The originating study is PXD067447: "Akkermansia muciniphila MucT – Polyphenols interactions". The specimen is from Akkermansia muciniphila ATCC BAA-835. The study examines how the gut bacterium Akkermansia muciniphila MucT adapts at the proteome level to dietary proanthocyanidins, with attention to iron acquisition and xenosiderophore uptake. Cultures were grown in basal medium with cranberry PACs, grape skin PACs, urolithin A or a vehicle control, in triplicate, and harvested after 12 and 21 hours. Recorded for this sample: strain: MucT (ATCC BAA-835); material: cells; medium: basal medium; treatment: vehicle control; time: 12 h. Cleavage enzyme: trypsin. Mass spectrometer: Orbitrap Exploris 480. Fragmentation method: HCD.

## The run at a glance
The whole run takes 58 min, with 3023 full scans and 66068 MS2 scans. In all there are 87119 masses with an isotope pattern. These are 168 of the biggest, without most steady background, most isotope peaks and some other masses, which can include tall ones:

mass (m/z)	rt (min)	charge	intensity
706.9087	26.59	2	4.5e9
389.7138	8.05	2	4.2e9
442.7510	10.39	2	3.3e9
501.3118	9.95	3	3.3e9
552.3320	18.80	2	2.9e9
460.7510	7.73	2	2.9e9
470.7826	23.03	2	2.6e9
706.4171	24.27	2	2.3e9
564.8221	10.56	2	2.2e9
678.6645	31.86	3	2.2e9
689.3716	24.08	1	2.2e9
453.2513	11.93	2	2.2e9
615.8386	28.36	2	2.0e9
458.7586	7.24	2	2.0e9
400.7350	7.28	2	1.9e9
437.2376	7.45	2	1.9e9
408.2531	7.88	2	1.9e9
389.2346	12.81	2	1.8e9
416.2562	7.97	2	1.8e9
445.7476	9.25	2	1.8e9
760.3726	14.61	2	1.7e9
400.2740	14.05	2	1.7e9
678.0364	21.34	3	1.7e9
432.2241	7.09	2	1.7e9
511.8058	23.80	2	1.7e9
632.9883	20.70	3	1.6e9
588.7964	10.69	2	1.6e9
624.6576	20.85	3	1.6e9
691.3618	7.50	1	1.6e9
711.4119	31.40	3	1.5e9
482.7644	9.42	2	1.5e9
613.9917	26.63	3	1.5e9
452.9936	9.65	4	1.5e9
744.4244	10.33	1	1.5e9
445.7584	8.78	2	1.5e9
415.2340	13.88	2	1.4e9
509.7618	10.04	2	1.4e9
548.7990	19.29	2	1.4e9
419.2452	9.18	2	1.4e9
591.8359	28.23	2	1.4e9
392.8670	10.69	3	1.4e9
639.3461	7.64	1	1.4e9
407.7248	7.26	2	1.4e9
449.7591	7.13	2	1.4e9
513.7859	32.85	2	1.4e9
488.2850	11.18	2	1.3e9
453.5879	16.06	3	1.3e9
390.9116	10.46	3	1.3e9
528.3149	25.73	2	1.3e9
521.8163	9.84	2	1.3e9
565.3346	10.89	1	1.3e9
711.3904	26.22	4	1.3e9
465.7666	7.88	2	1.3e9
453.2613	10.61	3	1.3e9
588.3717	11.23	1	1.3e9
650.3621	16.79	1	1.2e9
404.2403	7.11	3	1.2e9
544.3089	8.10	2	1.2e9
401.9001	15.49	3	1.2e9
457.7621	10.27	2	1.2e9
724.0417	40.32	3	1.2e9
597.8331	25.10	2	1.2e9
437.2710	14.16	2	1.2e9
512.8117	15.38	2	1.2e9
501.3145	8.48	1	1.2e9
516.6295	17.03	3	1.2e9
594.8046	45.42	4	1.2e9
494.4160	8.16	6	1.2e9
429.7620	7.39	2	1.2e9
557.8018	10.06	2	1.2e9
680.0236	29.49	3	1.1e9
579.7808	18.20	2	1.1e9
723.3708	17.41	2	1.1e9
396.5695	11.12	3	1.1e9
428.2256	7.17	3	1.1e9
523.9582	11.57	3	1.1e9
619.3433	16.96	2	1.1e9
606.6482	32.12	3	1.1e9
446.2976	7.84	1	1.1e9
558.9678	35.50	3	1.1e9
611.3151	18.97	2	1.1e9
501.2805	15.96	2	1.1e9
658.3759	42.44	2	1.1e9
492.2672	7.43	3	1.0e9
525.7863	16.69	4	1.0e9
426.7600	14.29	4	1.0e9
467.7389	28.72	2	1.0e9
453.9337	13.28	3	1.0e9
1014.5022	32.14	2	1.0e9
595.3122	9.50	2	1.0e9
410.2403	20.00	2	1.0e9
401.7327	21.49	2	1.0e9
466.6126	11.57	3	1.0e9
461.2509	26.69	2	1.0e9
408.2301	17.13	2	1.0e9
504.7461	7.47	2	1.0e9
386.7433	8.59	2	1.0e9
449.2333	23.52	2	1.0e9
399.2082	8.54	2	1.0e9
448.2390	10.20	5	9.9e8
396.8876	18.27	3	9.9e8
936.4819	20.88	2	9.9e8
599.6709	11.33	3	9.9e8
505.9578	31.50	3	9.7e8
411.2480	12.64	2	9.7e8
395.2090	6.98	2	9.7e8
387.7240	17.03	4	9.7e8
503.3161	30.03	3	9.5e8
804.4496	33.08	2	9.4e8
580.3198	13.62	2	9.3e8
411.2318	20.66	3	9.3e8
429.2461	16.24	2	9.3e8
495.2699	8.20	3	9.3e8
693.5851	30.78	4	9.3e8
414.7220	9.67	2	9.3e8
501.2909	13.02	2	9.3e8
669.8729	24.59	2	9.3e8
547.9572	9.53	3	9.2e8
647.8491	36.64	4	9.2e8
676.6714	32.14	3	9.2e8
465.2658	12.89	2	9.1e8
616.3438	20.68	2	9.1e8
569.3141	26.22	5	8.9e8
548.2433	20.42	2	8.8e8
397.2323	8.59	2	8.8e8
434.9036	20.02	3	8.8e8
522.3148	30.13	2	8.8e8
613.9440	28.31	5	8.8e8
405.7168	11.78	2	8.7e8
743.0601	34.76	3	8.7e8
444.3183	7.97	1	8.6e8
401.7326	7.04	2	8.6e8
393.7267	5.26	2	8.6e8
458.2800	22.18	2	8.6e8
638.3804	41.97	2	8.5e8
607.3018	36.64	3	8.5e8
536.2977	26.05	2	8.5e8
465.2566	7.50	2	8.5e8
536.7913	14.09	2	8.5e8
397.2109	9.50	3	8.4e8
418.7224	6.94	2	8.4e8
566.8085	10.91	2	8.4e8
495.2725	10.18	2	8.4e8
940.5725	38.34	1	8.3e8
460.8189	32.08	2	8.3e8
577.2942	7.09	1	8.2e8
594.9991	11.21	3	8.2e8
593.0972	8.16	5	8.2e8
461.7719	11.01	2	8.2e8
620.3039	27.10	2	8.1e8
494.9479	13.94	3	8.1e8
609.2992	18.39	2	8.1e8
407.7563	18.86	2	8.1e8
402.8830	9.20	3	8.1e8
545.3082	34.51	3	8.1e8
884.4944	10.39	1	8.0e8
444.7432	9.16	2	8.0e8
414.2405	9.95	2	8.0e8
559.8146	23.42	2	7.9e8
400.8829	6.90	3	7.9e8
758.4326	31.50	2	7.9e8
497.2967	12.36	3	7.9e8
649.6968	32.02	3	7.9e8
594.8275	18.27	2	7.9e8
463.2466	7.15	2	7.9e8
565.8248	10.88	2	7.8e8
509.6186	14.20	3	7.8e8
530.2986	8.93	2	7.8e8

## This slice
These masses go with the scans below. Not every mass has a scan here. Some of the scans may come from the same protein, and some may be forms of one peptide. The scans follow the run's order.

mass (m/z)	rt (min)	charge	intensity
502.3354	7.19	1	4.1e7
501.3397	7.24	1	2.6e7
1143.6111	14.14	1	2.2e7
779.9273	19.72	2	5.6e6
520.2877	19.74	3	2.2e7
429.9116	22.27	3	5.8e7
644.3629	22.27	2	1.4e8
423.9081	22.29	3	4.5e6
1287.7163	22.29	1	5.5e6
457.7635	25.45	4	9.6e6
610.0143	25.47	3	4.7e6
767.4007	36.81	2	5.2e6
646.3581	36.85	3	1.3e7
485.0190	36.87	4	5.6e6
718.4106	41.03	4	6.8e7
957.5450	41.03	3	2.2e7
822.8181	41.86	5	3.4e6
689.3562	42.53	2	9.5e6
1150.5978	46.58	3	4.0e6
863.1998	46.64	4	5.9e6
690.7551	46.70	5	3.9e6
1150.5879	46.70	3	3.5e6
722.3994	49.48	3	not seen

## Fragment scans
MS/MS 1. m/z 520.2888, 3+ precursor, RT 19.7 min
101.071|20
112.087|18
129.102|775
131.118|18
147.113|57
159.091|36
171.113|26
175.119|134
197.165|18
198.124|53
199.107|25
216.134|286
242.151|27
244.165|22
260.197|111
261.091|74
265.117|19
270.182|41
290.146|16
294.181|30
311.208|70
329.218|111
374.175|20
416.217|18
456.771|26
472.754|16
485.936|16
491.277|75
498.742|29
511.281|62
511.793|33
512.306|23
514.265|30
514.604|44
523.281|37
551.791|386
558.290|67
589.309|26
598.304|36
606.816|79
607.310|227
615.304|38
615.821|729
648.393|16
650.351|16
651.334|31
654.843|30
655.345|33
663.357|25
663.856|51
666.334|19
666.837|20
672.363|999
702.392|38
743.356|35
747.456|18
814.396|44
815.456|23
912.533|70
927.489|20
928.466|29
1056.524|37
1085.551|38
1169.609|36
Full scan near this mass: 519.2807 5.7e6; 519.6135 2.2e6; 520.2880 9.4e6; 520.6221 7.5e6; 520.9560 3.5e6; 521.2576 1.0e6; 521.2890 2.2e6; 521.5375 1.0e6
Peaks accounted for: 175.119 -> y1+ +R | 290.146 -> y2+ +D | 416.217 -> y6++ | 472.754 -> y7++ +L | 523.281 -> y8++ +T | 551.791 -> y9++ +G | 615.821 -> y10++ +Q | 672.363 -> y11++ +I | 491.277 -> y12+++ +K | 216.134 -> b2+ +SK | 329.218 -> b3+ +I | 615.304 -> y4-NH3+ | 743.356 -> y5-NH3+ | 814.396 -> y6-NH3+ | 927.489 -> y7-NH3+ | 1085.551 -> y9-NH3+ | 606.816 -> y10-H2O++ | 607.310 -> y10-NH3++ | 663.357 -> y11-H2O++ | 663.856 -> y11-NH3++ | 198.124 -> b2-H2O+ | 199.107 -> b2-NH3+ | 311.208 -> b3-H2O+ | 242.151 -> int(IQ) | 101.071 -> immonium Q | 112.087 -> immonium R-NH3 | 159.091 -> immonium W
Candidate sequences:
1) SKIQGTLAQWRDR (99%)
Source protein: Glutamyl-tRNA(Gln) amidotransferase subunit A (gatA, B2UMP4)

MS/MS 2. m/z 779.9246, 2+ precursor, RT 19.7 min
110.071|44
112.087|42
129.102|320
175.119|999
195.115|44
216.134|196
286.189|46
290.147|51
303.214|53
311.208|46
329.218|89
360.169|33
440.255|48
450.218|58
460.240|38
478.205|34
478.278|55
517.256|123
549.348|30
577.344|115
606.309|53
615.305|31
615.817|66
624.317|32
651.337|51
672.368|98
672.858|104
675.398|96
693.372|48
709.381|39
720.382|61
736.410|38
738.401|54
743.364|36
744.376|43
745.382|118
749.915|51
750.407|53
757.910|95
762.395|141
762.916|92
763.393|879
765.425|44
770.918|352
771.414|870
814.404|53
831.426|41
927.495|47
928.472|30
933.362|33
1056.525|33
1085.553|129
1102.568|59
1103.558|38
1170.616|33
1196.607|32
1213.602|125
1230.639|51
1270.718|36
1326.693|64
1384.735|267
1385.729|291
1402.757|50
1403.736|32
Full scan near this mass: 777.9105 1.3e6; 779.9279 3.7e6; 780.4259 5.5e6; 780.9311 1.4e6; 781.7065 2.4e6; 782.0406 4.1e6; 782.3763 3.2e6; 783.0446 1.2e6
The same neutral mass as scan 1, in a different charge state and at about the same time. Shared peaks include that scan's b2+, b3+, y1+, y2+, y10++ and y11++.
Peaks accounted for: 175.119 -> y1+ +R | 290.147 -> y2+ +D | 831.426 -> y6+ | 1102.568 -> y9+ +GTL | 1230.639 -> y10+ +Q | 615.817 -> y10++ | 672.368 -> y11++ +I | 736.410 -> y12++ +K | 216.134 -> b2+ +SK | 329.218 -> b3+ +I | 1384.735 -> b12+ | 615.305 -> y4-NH3+ | 743.364 -> y5-NH3+ | 814.404 -> y6-NH3+ | 927.495 -> y7-NH3+ | 1085.553 -> y9-NH3+ | 1213.602 -> y10-NH3+ | 1326.693 -> y11-NH3+ | 311.208 -> b3-H2O+ | 440.255 -> b4-NH3+ | 770.918 -> parent-H2O++ | 771.414 -> parent-NH3++ | 112.087 -> immonium R-NH3 | 1385.729 -> b12+ 13C
Candidate sequences:
1) SKIQGTLAQWRDR (99%)
Source protein: Glutamyl-tRNA(Gln) amidotransferase subunit A (gatA, B2UMP4)

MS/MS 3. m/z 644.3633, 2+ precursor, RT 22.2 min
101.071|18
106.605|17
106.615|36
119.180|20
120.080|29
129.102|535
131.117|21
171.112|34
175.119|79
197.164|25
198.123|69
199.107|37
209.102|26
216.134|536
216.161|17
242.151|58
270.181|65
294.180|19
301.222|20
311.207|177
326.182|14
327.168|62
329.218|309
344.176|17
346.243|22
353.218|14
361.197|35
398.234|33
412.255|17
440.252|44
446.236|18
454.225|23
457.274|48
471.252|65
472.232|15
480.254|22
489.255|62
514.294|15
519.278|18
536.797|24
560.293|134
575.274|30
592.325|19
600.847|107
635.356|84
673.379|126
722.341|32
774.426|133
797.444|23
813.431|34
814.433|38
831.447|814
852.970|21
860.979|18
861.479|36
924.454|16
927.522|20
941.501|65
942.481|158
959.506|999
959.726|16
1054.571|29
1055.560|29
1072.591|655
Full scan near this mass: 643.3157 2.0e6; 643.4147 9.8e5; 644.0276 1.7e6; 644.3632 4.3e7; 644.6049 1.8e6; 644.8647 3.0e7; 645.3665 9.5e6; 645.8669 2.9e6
Against scan 2, the neutral mass is about 271.12 Da lighter. Shared peaks include scan 2's b2+, b3+ and y1+. Shifted by that mass, divided by the ion's charge: scan 2's y6+ to 560.293 (y4+ here), y9+ to 831.447 (y7+ here), y10+ to 959.506 (y8+ here), y10++ to 480.254 (y8++ here), y11++ to 536.797 (y9++ here).
Peaks accounted for: 175.119 -> y1+ +R | 361.197 -> y2+ +W | 489.255 -> y3+ +Q | 560.293 -> y4+ +A | 673.379 -> y5+ +L | 774.426 -> y6+ +T | 831.447 -> y7+ +G | 959.506 -> y8+ +Q | 480.254 -> y8++ | 1072.591 -> y9+ +I | 536.797 -> y9++ | 600.847 -> y10++ +K | 216.134 -> b2+ +SK | 329.218 -> b3+ +I | 457.274 -> b4+ +Q | 514.294 -> b5+ +G | 927.522 -> b9+ | 344.176 -> y2-NH3+ | 472.232 -> y3-NH3+ | 813.431 -> y7-H2O+ | 941.501 -> y8-H2O+ | 942.481 -> y8-NH3+ | 471.252 -> y8-H2O++ | 1054.571 -> y9-H2O+ | 1055.560 -> y9-NH3+ | 198.123 -> b2-H2O+ | 199.107 -> b2-NH3+ | 311.207 -> b3-H2O+ | 440.252 -> b4-NH3+ | 301.222 -> a3+ | 635.356 -> parent-H2O++ | 242.151 -> int(IQ) | 101.071 -> immonium Q
Candidate sequences:
1) SKIQGTLAQWR (99%)
Source protein: Glutamyl-tRNA(Gln) amidotransferase subunit A (gatA, B2UMP4)

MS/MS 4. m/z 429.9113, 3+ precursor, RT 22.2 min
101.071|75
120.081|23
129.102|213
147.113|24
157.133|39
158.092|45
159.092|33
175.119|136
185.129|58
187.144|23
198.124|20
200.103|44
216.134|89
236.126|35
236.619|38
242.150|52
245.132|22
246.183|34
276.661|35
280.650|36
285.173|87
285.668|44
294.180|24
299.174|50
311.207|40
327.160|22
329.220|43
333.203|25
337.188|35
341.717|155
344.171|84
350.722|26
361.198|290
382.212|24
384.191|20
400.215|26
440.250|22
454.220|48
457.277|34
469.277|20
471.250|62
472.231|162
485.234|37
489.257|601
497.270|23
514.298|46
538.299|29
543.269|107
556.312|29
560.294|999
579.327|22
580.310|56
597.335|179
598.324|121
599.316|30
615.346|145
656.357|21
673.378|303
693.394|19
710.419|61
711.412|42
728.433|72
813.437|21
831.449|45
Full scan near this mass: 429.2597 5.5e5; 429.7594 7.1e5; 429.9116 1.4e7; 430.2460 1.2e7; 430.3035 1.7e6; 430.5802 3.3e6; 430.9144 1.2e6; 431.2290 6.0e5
The same neutral mass as scan 3, at another charge and at about the same time. Recurring here: that scan's b4+, b5+, y1+, y2+, y3+, y4+, y5+ and y7+.
Peaks accounted for: 175.119 -> y1+ +R | 361.198 -> y2+ +W | 489.257 -> y3+ +Q | 245.132 -> y3++ | 560.294 -> y4+ +A | 280.650 -> y4++ | 673.378 -> y5+ +L | 831.449 -> y7+ +GT | 216.134 -> b2+ +SK | 329.220 -> b3+ +I | 457.277 -> b4+ +Q | 514.298 -> b5+ +G | 615.346 -> b6+ +T | 728.433 -> b7+ +L | 158.092 -> y1-NH3+ | 344.171 -> y2-NH3+ | 472.231 -> y3-NH3+ | 236.619 -> y3-NH3++ | 543.269 -> y4-NH3+ | 656.357 -> y5-NH3+ | 813.437 -> y7-H2O+ | 471.250 -> y8-H2O++ | 198.124 -> b2-H2O+ | 311.207 -> b3-H2O+ | 440.250 -> b4-NH3+ | 497.270 -> b5-NH3+ | 597.335 -> b6-H2O+ | 598.324 -> b6-NH3+ | 299.174 -> b6-H2O++ | 710.419 -> b7-H2O+ | 157.133 -> int(LA-CO) | 185.129 -> int(LA) | 200.103 -> int(AQ) | 242.150 -> int(IQ) | 101.071 -> immonium Q | 159.092 -> immonium W
Candidate sequences:
1) SKIQGTLAQWR (90%)
2) KSIQGTLAQWR (10%)
The peaks leave doubt about the order of one residue pair.
Source protein: Glutamyl-tRNA(Gln) amidotransferase subunit A (gatA, B2UMP4)

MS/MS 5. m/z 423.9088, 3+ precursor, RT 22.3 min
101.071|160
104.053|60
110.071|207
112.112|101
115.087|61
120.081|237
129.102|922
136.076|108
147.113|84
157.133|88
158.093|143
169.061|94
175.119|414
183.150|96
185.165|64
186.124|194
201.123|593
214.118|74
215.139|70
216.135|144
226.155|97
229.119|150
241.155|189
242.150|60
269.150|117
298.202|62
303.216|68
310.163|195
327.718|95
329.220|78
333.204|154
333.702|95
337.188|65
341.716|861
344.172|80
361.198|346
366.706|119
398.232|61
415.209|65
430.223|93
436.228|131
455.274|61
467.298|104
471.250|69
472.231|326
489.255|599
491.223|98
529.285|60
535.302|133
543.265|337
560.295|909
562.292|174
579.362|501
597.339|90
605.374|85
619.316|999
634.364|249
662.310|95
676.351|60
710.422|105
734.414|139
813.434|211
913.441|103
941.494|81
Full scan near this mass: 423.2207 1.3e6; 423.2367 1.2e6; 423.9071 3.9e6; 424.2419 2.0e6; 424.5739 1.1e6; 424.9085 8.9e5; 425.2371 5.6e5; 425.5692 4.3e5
Compared with scan 3, the neutral mass is about 18.01 Da lighter. Recurring here: that scan's b2+, b3+, y1+, y2+, y3+ and y4+. Shifted by that mass, divided by the ion's charge: scan 3's y7+ to 813.434, y8+ to 941.494, y8++ to 471.250.
Peaks accounted for: 175.119 -> y1+ +R | 361.198 -> y2+ +W | 489.255 -> y3+ +Q | 560.295 -> y4+ +A | 337.188 -> y5++ +L | 813.434 -> y7+ +GT(-h2o) | 941.494 -> y8+ +Q | 471.250 -> y8++ | 216.135 -> b2+ +SK | 329.220 -> b3+ +I | 597.339 -> b6+ +QGT(-h2o) | 710.422 -> b7+ +L | 158.093 -> y1-NH3+ | 344.172 -> y2-NH3+ | 472.231 -> y3-NH3+ | 543.265 -> y4-NH3+ | 101.071 -> immonium Q
Candidate sequences:
1) SKIQGT(-h2o)LAQWR (85%)
2) other (15%)
Source protein: Glutamyl-tRNA(Gln) amidotransferase subunit A (gatA, B2UMP4)

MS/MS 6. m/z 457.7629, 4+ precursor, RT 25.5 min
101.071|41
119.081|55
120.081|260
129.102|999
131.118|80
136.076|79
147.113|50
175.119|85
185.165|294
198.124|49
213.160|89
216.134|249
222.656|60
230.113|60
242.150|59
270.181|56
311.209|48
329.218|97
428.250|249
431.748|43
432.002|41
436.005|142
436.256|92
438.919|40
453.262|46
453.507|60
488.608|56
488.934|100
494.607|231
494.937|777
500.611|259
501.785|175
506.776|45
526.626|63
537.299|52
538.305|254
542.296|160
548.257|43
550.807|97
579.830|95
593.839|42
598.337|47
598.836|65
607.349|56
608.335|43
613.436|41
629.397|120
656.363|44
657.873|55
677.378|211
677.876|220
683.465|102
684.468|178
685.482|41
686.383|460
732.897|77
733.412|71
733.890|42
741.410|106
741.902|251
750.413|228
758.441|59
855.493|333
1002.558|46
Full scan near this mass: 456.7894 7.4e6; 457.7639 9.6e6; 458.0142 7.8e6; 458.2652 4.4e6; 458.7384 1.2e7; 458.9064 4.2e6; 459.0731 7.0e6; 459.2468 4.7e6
Relative to scan 1, the neutral mass is about 269.18 Da heavier. Recurring here: that scan's b2+, b3+ and y1+. Moved by the same mass, divided by the ion's charge: that scan's y6++ to 550.807 (y8++ here), y7++ to 607.349 (y9++ here), y8++ to 657.873 (y10++ here), y9++ to 686.383 (y11++ here), y10++ to 750.413 (y12++ here).
Peaks accounted for: 175.119 -> y1+ +R | 222.656 -> y3++ +RL | 550.807 -> y8++ | 607.349 -> y9++ +L | 657.873 -> y10++ +T | 438.919 -> y10+++ | 686.383 -> y11++ +G | 750.413 -> y12++ +Q | 500.611 -> y12+++ | 538.305 -> y13+++ +I | 436.005 -> y14++++ +K | 216.134 -> b2+ +SK | 329.218 -> b3+ +I | 506.776 -> y7-NH3++ | 598.836 -> y9-NH3++ | 677.378 -> y11-H2O++ | 677.876 -> y11-NH3++ | 741.410 -> y12-H2O++ | 741.902 -> y12-NH3++ | 198.124 -> b2-H2O+ | 311.209 -> b3-H2O+ | 453.262 -> parent-H2O++++ | 453.507 -> parent-NH3++++ | 101.071 -> immonium Q | 436.256 -> y14++++ 13C
Candidate sequences:
1) SKIQGTLAQWRDRLR (99%)
Source protein: Glutamyl-tRNA(Gln) amidotransferase subunit A (gatA, B2UMP4)
Probably co-isolated: LVGVFPEGPSKLK/3 at m/z 457.61, with 147.113 -> y1+ | 213.160 -> b2+ | 270.181 -> b3+ | 629.397 -> y6+ | 758.441 -> y7+ | 855.493 -> y8+ | 1002.558 -> y9+

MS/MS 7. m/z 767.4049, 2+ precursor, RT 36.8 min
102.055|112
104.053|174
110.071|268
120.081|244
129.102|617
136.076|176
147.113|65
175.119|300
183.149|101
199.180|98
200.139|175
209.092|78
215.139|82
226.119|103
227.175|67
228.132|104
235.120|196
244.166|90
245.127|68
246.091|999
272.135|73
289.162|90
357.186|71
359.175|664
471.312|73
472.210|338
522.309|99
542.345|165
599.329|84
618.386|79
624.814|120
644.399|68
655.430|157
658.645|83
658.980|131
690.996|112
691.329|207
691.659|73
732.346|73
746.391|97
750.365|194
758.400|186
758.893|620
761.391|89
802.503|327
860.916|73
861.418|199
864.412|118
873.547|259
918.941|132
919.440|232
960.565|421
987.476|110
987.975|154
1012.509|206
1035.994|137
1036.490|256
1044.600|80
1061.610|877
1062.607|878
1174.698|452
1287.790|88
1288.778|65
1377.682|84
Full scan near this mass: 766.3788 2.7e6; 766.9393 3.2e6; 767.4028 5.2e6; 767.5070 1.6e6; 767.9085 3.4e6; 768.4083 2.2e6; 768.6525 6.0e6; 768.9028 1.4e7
Peaks accounted for: 175.119 -> y1+ +R | 522.309 -> y4+ +LFS | 1062.607 -> y10+ | 1377.682 -> y13+ +AED | 357.186 -> b3+ +RAE | 472.210 -> b4+ +D | 1012.509 -> b10+ | 245.127 -> y2-NH3+ | 1044.600 -> y10-H2O+ | 758.400 -> parent-H2O++ | 758.893 -> parent-NH3++ | 102.055 -> immonium E | 120.081 -> immonium F
Candidate sequences:
1) RAEDAAGLVELFSR (90%)
Source protein: Glutamyl-tRNA(Gln) amidotransferase subunit A (gatA, B2UMP4)
Probably co-isolated: MNIITSAFLAARPK/2 at m/z 766.94, with 147.113 -> y1+ | 244.166 -> y2+ | 246.091 -> b2+ | 359.175 -> b3+ | 542.345 -> y5+ | 960.565 -> y9+ | 1061.610 -> y10+ | 1174.698 -> y11+

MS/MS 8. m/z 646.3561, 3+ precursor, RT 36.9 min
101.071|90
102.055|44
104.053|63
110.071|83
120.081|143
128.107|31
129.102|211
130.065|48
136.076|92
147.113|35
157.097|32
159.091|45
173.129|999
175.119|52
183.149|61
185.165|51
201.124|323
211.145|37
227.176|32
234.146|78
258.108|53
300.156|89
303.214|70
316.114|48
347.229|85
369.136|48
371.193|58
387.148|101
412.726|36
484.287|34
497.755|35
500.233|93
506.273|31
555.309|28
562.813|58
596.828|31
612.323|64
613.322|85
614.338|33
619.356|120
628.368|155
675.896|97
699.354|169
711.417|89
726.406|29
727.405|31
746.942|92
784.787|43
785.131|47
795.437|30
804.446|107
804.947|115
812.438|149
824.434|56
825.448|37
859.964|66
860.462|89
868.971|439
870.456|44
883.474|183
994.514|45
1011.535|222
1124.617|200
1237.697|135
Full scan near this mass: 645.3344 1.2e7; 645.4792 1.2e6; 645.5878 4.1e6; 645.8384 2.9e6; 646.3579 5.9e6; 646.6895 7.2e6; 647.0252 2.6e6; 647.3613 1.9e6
Peaks accounted for: 147.113 -> y1+ +K | 303.214 -> y2+ +R | 612.323 -> y5+ +GHD | 699.354 -> y6+ +S | 812.438 -> y7+ +I | 883.474 -> y8+ +A | 1011.535 -> y9+ +Q | 506.273 -> y9++ | 1124.617 -> y10+ +L | 562.813 -> y10++ | 1237.697 -> y11+ +L | 619.356 -> y11++ | 675.896 -> y12++ +I | 711.417 -> y13++ +A | 746.942 -> y14++ +A | 804.446 -> y15++ +D | 868.971 -> y16++ +E | 201.124 -> b2+ +TV | 129.102 -> y1-H2O+ | 994.514 -> y9-NH3+ | 497.755 -> y9-NH3++ | 859.964 -> y16-H2O++ | 860.462 -> y16-NH3++ | 173.129 -> a2+ | 227.176 -> int(IL) | 258.108 -> int(DAA) | 316.114 -> int(EDA) | 371.193 -> int(DAAI) | 101.071 -> immonium Q | 102.055 -> immonium E | 110.071 -> immonium H | 804.947 -> y15++ 13C
Candidate sequences:
1) TVEDAAILLQAISGHDRK (99%)
Source protein: Glutamyl-tRNA(Gln) amidotransferase subunit A (gatA, B2UMP4)

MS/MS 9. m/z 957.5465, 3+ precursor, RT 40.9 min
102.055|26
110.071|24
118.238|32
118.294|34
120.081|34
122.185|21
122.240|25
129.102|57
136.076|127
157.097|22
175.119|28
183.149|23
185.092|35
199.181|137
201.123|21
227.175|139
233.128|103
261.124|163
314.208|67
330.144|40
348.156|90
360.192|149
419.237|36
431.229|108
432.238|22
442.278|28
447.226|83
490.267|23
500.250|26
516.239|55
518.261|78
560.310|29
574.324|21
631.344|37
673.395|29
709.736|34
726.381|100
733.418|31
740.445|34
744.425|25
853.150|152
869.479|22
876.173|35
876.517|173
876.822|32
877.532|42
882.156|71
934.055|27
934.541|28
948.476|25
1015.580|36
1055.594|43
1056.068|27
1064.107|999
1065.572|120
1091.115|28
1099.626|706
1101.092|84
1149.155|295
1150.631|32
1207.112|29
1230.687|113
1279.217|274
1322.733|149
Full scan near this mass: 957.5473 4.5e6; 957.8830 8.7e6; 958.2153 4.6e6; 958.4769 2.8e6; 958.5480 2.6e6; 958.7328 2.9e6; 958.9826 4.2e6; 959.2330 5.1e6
Peaks accounted for: 175.119 -> y1+ +R | 442.278 -> y4+ +PLG | 740.445 -> y8+ | 869.479 -> y9+ +E | 876.517 -> y17++ | 934.055 -> y18++ +D | 1015.580 -> y19++ +Y | 1064.107 -> y20++ +P | 1099.626 -> y21++ +A | 1149.155 -> y22++ +V | 1230.687 -> y23++ +Y | 1279.217 -> y24++ +P | 853.150 -> y24+++ | 1322.733 -> y25++ +S | 882.156 -> y25+++ | 227.175 -> b2+ +LL | 314.208 -> b3+ +S | 574.324 -> b5+ +PY | 673.395 -> b6+ +V | 744.425 -> b7+ +A | 1055.594 -> y20-NH3++ | 1091.115 -> y21-NH3++ | 199.181 -> a2+ | 157.097 -> int(SP-CO) | 185.092 -> int(SP) | 201.123 -> int(LS) | 233.128 -> int(PY-CO) | 261.124 -> int(PY) | 330.144 -> int(SPY-H2O) | 348.156 -> int(SPY) | 360.192 -> int(PYV) | 431.229 -> int(PYVA) | 447.226 -> int(SPYV) | 102.055 -> immonium E | 136.076 -> immonium Y
Candidate sequences:
1) LLSPYVAPYDATSIRLLKEAGGIPLGR (99%)
Source protein: Glutamyl-tRNA(Gln) amidotransferase subunit A (gatA, B2UMP4)

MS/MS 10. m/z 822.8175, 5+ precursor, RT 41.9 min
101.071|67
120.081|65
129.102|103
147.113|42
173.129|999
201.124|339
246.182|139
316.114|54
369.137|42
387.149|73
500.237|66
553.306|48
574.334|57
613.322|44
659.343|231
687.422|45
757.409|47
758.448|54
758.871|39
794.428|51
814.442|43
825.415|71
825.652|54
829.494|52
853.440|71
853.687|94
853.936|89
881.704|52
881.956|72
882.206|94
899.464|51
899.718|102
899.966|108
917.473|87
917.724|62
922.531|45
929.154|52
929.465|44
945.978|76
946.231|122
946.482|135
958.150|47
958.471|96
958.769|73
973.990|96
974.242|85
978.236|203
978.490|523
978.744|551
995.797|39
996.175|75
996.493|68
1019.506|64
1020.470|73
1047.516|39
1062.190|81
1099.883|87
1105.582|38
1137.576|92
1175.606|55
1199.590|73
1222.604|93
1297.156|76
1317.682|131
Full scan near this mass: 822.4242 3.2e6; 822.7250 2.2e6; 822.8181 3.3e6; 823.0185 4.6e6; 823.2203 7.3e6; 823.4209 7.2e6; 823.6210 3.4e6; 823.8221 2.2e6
Peaks accounted for: 147.113 -> y1+ +K | 246.182 -> y2+ +V | 574.334 -> y5+ +GRD | 687.422 -> y6+ +L | 758.448 -> y7+ +A | 829.494 -> y8+ +A | 553.306 -> y10++ +FE | 1317.682 -> y12+ +PD | 659.343 -> y12++ | 757.409 -> y14++ +PV | 1019.506 -> y29+++ | 1062.190 -> y30+++ +Q | 1099.883 -> y31+++ +L | 1137.576 -> y32+++ +L | 201.124 -> b2+ +TV | 129.102 -> y1-H2O+ | 173.129 -> a2+ | 316.114 -> int(EDA) | 387.149 -> int(EDAA) | 101.071 -> immonium Q | 120.081 -> immonium F
Candidate sequences:
1) TVEDAAILLQAISGHDRKDSTSANCPVPDFEAALGRDVK (90%)
Source protein: Glutamyl-tRNA(Gln) amidotransferase subunit A (gatA, B2UMP4)

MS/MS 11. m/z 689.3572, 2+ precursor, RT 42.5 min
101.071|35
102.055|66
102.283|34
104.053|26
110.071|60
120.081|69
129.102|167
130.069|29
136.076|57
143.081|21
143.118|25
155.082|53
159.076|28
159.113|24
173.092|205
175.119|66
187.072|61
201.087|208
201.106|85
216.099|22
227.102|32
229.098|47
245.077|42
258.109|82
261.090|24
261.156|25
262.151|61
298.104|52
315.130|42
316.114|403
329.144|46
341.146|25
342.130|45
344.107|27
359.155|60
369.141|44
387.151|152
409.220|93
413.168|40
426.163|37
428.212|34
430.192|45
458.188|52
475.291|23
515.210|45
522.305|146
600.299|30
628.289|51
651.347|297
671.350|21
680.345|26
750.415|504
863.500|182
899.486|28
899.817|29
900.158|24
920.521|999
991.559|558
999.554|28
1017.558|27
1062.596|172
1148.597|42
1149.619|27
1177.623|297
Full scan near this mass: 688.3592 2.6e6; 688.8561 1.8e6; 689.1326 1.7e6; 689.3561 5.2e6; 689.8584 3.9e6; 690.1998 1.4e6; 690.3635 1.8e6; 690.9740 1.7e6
Relative to scan 7, the neutral mass is about 156.10 Da lighter. Recurring here: that scan's y1+, y4+ and y10+. Shifted by that mass: that scan's b3+ to 201.087 (b2+ here), b4+ to 316.114 (b3+ here).
Peaks accounted for: 175.119 -> y1+ +R | 262.151 -> y2+ +S | 409.220 -> y3+ +F | 522.305 -> y4+ +L | 651.347 -> y5+ +E | 750.415 -> y6+ +V | 863.500 -> y7+ +L | 920.521 -> y8+ +G | 991.559 -> y9+ +A | 1062.596 -> y10+ +A | 1177.623 -> y11+ +D | 201.087 -> b2+ +AE | 316.114 -> b3+ +D | 387.151 -> b4+ +A | 458.188 -> b5+ +A | 515.210 -> b6+ +G | 628.289 -> b7+ +L | 298.104 -> b3-H2O+ | 369.141 -> b4-H2O+ | 173.092 -> a2+ | 359.155 -> a4+ | 430.192 -> a5+ | 600.299 -> a7+ | 680.345 -> parent-H2O++ | 143.081 -> int(AA) | 159.076 -> int(DA-CO) | 187.072 -> int(DA) | 245.077 -> int(ED) | 258.109 -> int(DAA) | 315.130 -> int(DAAG) | 102.055 -> immonium E | 120.081 -> immonium F
Candidate sequences:
1) AEDAAGLVELFSR (99%)
Source protein: Glutamyl-tRNA(Gln) amidotransferase subunit A (gatA, B2UMP4)

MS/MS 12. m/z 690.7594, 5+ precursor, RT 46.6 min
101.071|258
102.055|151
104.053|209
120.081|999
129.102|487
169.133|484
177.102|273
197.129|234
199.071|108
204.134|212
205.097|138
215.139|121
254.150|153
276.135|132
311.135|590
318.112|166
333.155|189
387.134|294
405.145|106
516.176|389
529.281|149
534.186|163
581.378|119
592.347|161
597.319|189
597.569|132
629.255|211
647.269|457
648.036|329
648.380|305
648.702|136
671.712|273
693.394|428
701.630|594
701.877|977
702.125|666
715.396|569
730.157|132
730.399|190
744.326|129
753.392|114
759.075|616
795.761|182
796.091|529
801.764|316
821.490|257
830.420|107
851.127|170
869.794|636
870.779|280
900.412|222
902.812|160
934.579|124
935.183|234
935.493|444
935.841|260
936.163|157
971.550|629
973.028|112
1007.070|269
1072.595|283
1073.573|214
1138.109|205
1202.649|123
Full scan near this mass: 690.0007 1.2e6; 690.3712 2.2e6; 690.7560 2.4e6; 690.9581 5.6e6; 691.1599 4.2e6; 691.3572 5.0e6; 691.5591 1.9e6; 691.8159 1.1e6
Peaks accounted for: 204.134 -> y2+ +GK | 592.347 -> y6+ | 693.394 -> y7+ +T | 821.490 -> y8+ +K | 934.579 -> y9+ +L | 971.550 -> y17++ | 648.036 -> y17+++ | 1007.070 -> y18++ +A | 671.712 -> y18+++ | 1072.595 -> y19++ +M | 715.396 -> y19+++ | 1138.109 -> y20++ +M | 759.075 -> y20+++ | 801.764 -> y21+++ +Q | 869.794 -> y23+++ +GF | 902.812 -> y24+++ +V | 405.145 -> b4+ | 534.186 -> b5+ +E | 647.269 -> b6+ +L | 744.326 -> b7+ +P | 900.412 -> b9+ +VG | 129.102 -> y1-H2O+ | 199.071 -> b2-H2O+ | 387.134 -> b4-H2O+ | 516.176 -> b5-H2O+ | 629.255 -> b6-H2O+ | 102.055 -> a1+ | 169.133 -> int(PV-CO) | 177.102 -> int(GF-CO) | 197.129 -> int(PV) | 205.097 -> int(GF) | 254.150 -> int(PVG) | 276.135 -> int(FQ) | 318.112 -> int(GME) | 333.155 -> int(GFQ) | 529.281 -> int(PVGFQ) | 101.071 -> immonium Q | 104.053 -> immonium M | 120.081 -> immonium F
Candidate sequences:
1) ESGMELPVGFQMMAPHFREDLLLKTGFALGK (90%)
Source protein: Glutamyl-tRNA(Gln) amidotransferase subunit A (gatA, B2UMP4)

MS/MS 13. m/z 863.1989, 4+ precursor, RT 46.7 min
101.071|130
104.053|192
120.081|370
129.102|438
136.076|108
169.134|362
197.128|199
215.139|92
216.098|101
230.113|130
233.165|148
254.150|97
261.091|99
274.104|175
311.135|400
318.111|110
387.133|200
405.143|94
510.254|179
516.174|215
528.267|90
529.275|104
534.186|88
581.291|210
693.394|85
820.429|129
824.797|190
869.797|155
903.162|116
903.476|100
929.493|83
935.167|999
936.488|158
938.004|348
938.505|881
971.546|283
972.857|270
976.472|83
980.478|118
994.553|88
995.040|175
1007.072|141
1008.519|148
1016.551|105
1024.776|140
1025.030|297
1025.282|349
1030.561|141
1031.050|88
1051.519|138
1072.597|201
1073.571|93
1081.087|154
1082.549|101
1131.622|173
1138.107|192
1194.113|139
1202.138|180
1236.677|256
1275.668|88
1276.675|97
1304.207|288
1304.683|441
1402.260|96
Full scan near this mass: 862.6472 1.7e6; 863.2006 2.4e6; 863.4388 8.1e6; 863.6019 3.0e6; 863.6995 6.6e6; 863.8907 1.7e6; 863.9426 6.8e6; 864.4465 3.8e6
The same neutral mass as scan 12, at another charge and at about the same time. Recurring here: that scan's b4+, b5+, y7+, y17++, y18++, y19++, y20++ and y23+++.
Peaks accounted for: 693.394 -> y7+ | 971.546 -> y17++ | 1007.072 -> y18++ +A | 1072.597 -> y19++ +M | 1138.107 -> y20++ +M | 1202.138 -> y21++ +Q | 1275.668 -> y22++ +F | 869.797 -> y23+++ +G | 1402.260 -> y25++ +PV | 935.167 -> y25+++ | 972.857 -> y26+++ +L | 274.104 -> b3+ +ESG | 405.143 -> b4+ +M | 534.186 -> b5+ +E | 129.102 -> y1-H2O+ | 387.133 -> b4-H2O+ | 516.174 -> b5-H2O+ | 254.150 -> int(PVG) | 318.111 -> int(GME) | 529.275 -> int(PVGFQ) | 101.071 -> immonium Q | 104.053 -> immonium M | 120.081 -> immonium F
Candidate sequences:
1) ESGMELPVGFQMMAPHFREDLLLKTGFALGK (90%)
Source protein: Glutamyl-tRNA(Gln) amidotransferase subunit A (gatA, B2UMP4)

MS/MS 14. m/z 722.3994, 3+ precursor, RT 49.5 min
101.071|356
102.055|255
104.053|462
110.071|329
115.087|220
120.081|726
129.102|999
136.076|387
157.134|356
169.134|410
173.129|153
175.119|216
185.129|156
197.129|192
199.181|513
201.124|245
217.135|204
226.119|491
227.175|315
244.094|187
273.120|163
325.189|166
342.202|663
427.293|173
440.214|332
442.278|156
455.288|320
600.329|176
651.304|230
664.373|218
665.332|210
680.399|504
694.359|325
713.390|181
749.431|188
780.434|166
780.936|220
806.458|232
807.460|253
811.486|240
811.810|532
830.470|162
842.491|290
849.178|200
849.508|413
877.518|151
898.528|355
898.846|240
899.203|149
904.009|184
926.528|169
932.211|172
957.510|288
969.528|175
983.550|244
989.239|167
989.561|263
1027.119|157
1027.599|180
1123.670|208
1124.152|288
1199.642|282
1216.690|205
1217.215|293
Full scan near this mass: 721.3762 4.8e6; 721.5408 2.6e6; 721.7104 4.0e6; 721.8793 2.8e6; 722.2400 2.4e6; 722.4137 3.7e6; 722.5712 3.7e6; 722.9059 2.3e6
Peaks accounted for: no assignments
Candidate sequences: none found

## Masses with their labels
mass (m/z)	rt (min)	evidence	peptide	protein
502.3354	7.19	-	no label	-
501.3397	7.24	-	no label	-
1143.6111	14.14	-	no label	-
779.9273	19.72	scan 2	SKIQGTLAQWRDR	gatA
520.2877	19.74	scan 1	SKIQGTLAQWRDR	gatA
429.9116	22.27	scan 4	SKIQGTLAQWR	gatA
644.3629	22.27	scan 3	SKIQGTLAQWR	gatA
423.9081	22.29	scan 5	SKIQGT(-h2o)LAQWR	gatA
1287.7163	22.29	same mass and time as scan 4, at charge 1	SKIQGTLAQWR	gatA
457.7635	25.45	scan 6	SKIQGTLAQWRDRLR	gatA
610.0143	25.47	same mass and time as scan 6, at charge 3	SKIQGTLAQWRDRLR	gatA
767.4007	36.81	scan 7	RAEDAAGLVELFSR	gatA
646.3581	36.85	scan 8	TVEDAAILLQAISGHDRK	gatA
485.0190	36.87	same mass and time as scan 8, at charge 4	TVEDAAILLQAISGHDRK	gatA
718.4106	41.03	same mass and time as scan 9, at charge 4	LLSPYVAPYDATSIRLLKEAGGIPLGR	gatA
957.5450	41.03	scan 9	LLSPYVAPYDATSIRLLKEAGGIPLGR	gatA
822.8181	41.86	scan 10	TVEDAAILLQAISGHDRKDSTSANCPVPDFEAALGRDVK	gatA
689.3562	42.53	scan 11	AEDAAGLVELFSR	gatA
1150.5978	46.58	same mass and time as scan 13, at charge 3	ESGMELPVGFQMMAPHFREDLLLKTGFALGK	gatA
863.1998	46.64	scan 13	ESGMELPVGFQMMAPHFREDLLLKTGFALGK	gatA
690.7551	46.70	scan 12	ESGMELPVGFQMMAPHFREDLLLKTGFALGK	gatA
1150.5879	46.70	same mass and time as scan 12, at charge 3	ESGMELPVGFQMMAPHFREDLLLKTGFALGK	gatA
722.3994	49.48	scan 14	no label	-

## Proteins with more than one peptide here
- Scans 1, 2, 3, 4, 5, 6, 7, 8, 9, 10, 11, 12 and 13: 9 peptides of Glutamyl-tRNA(Gln) amidotransferase subunit A (gatA, B2UMP4). These scans cover residues 2-16, 87-113, 211-249, 324-337 and 440-470 of its 470 residues.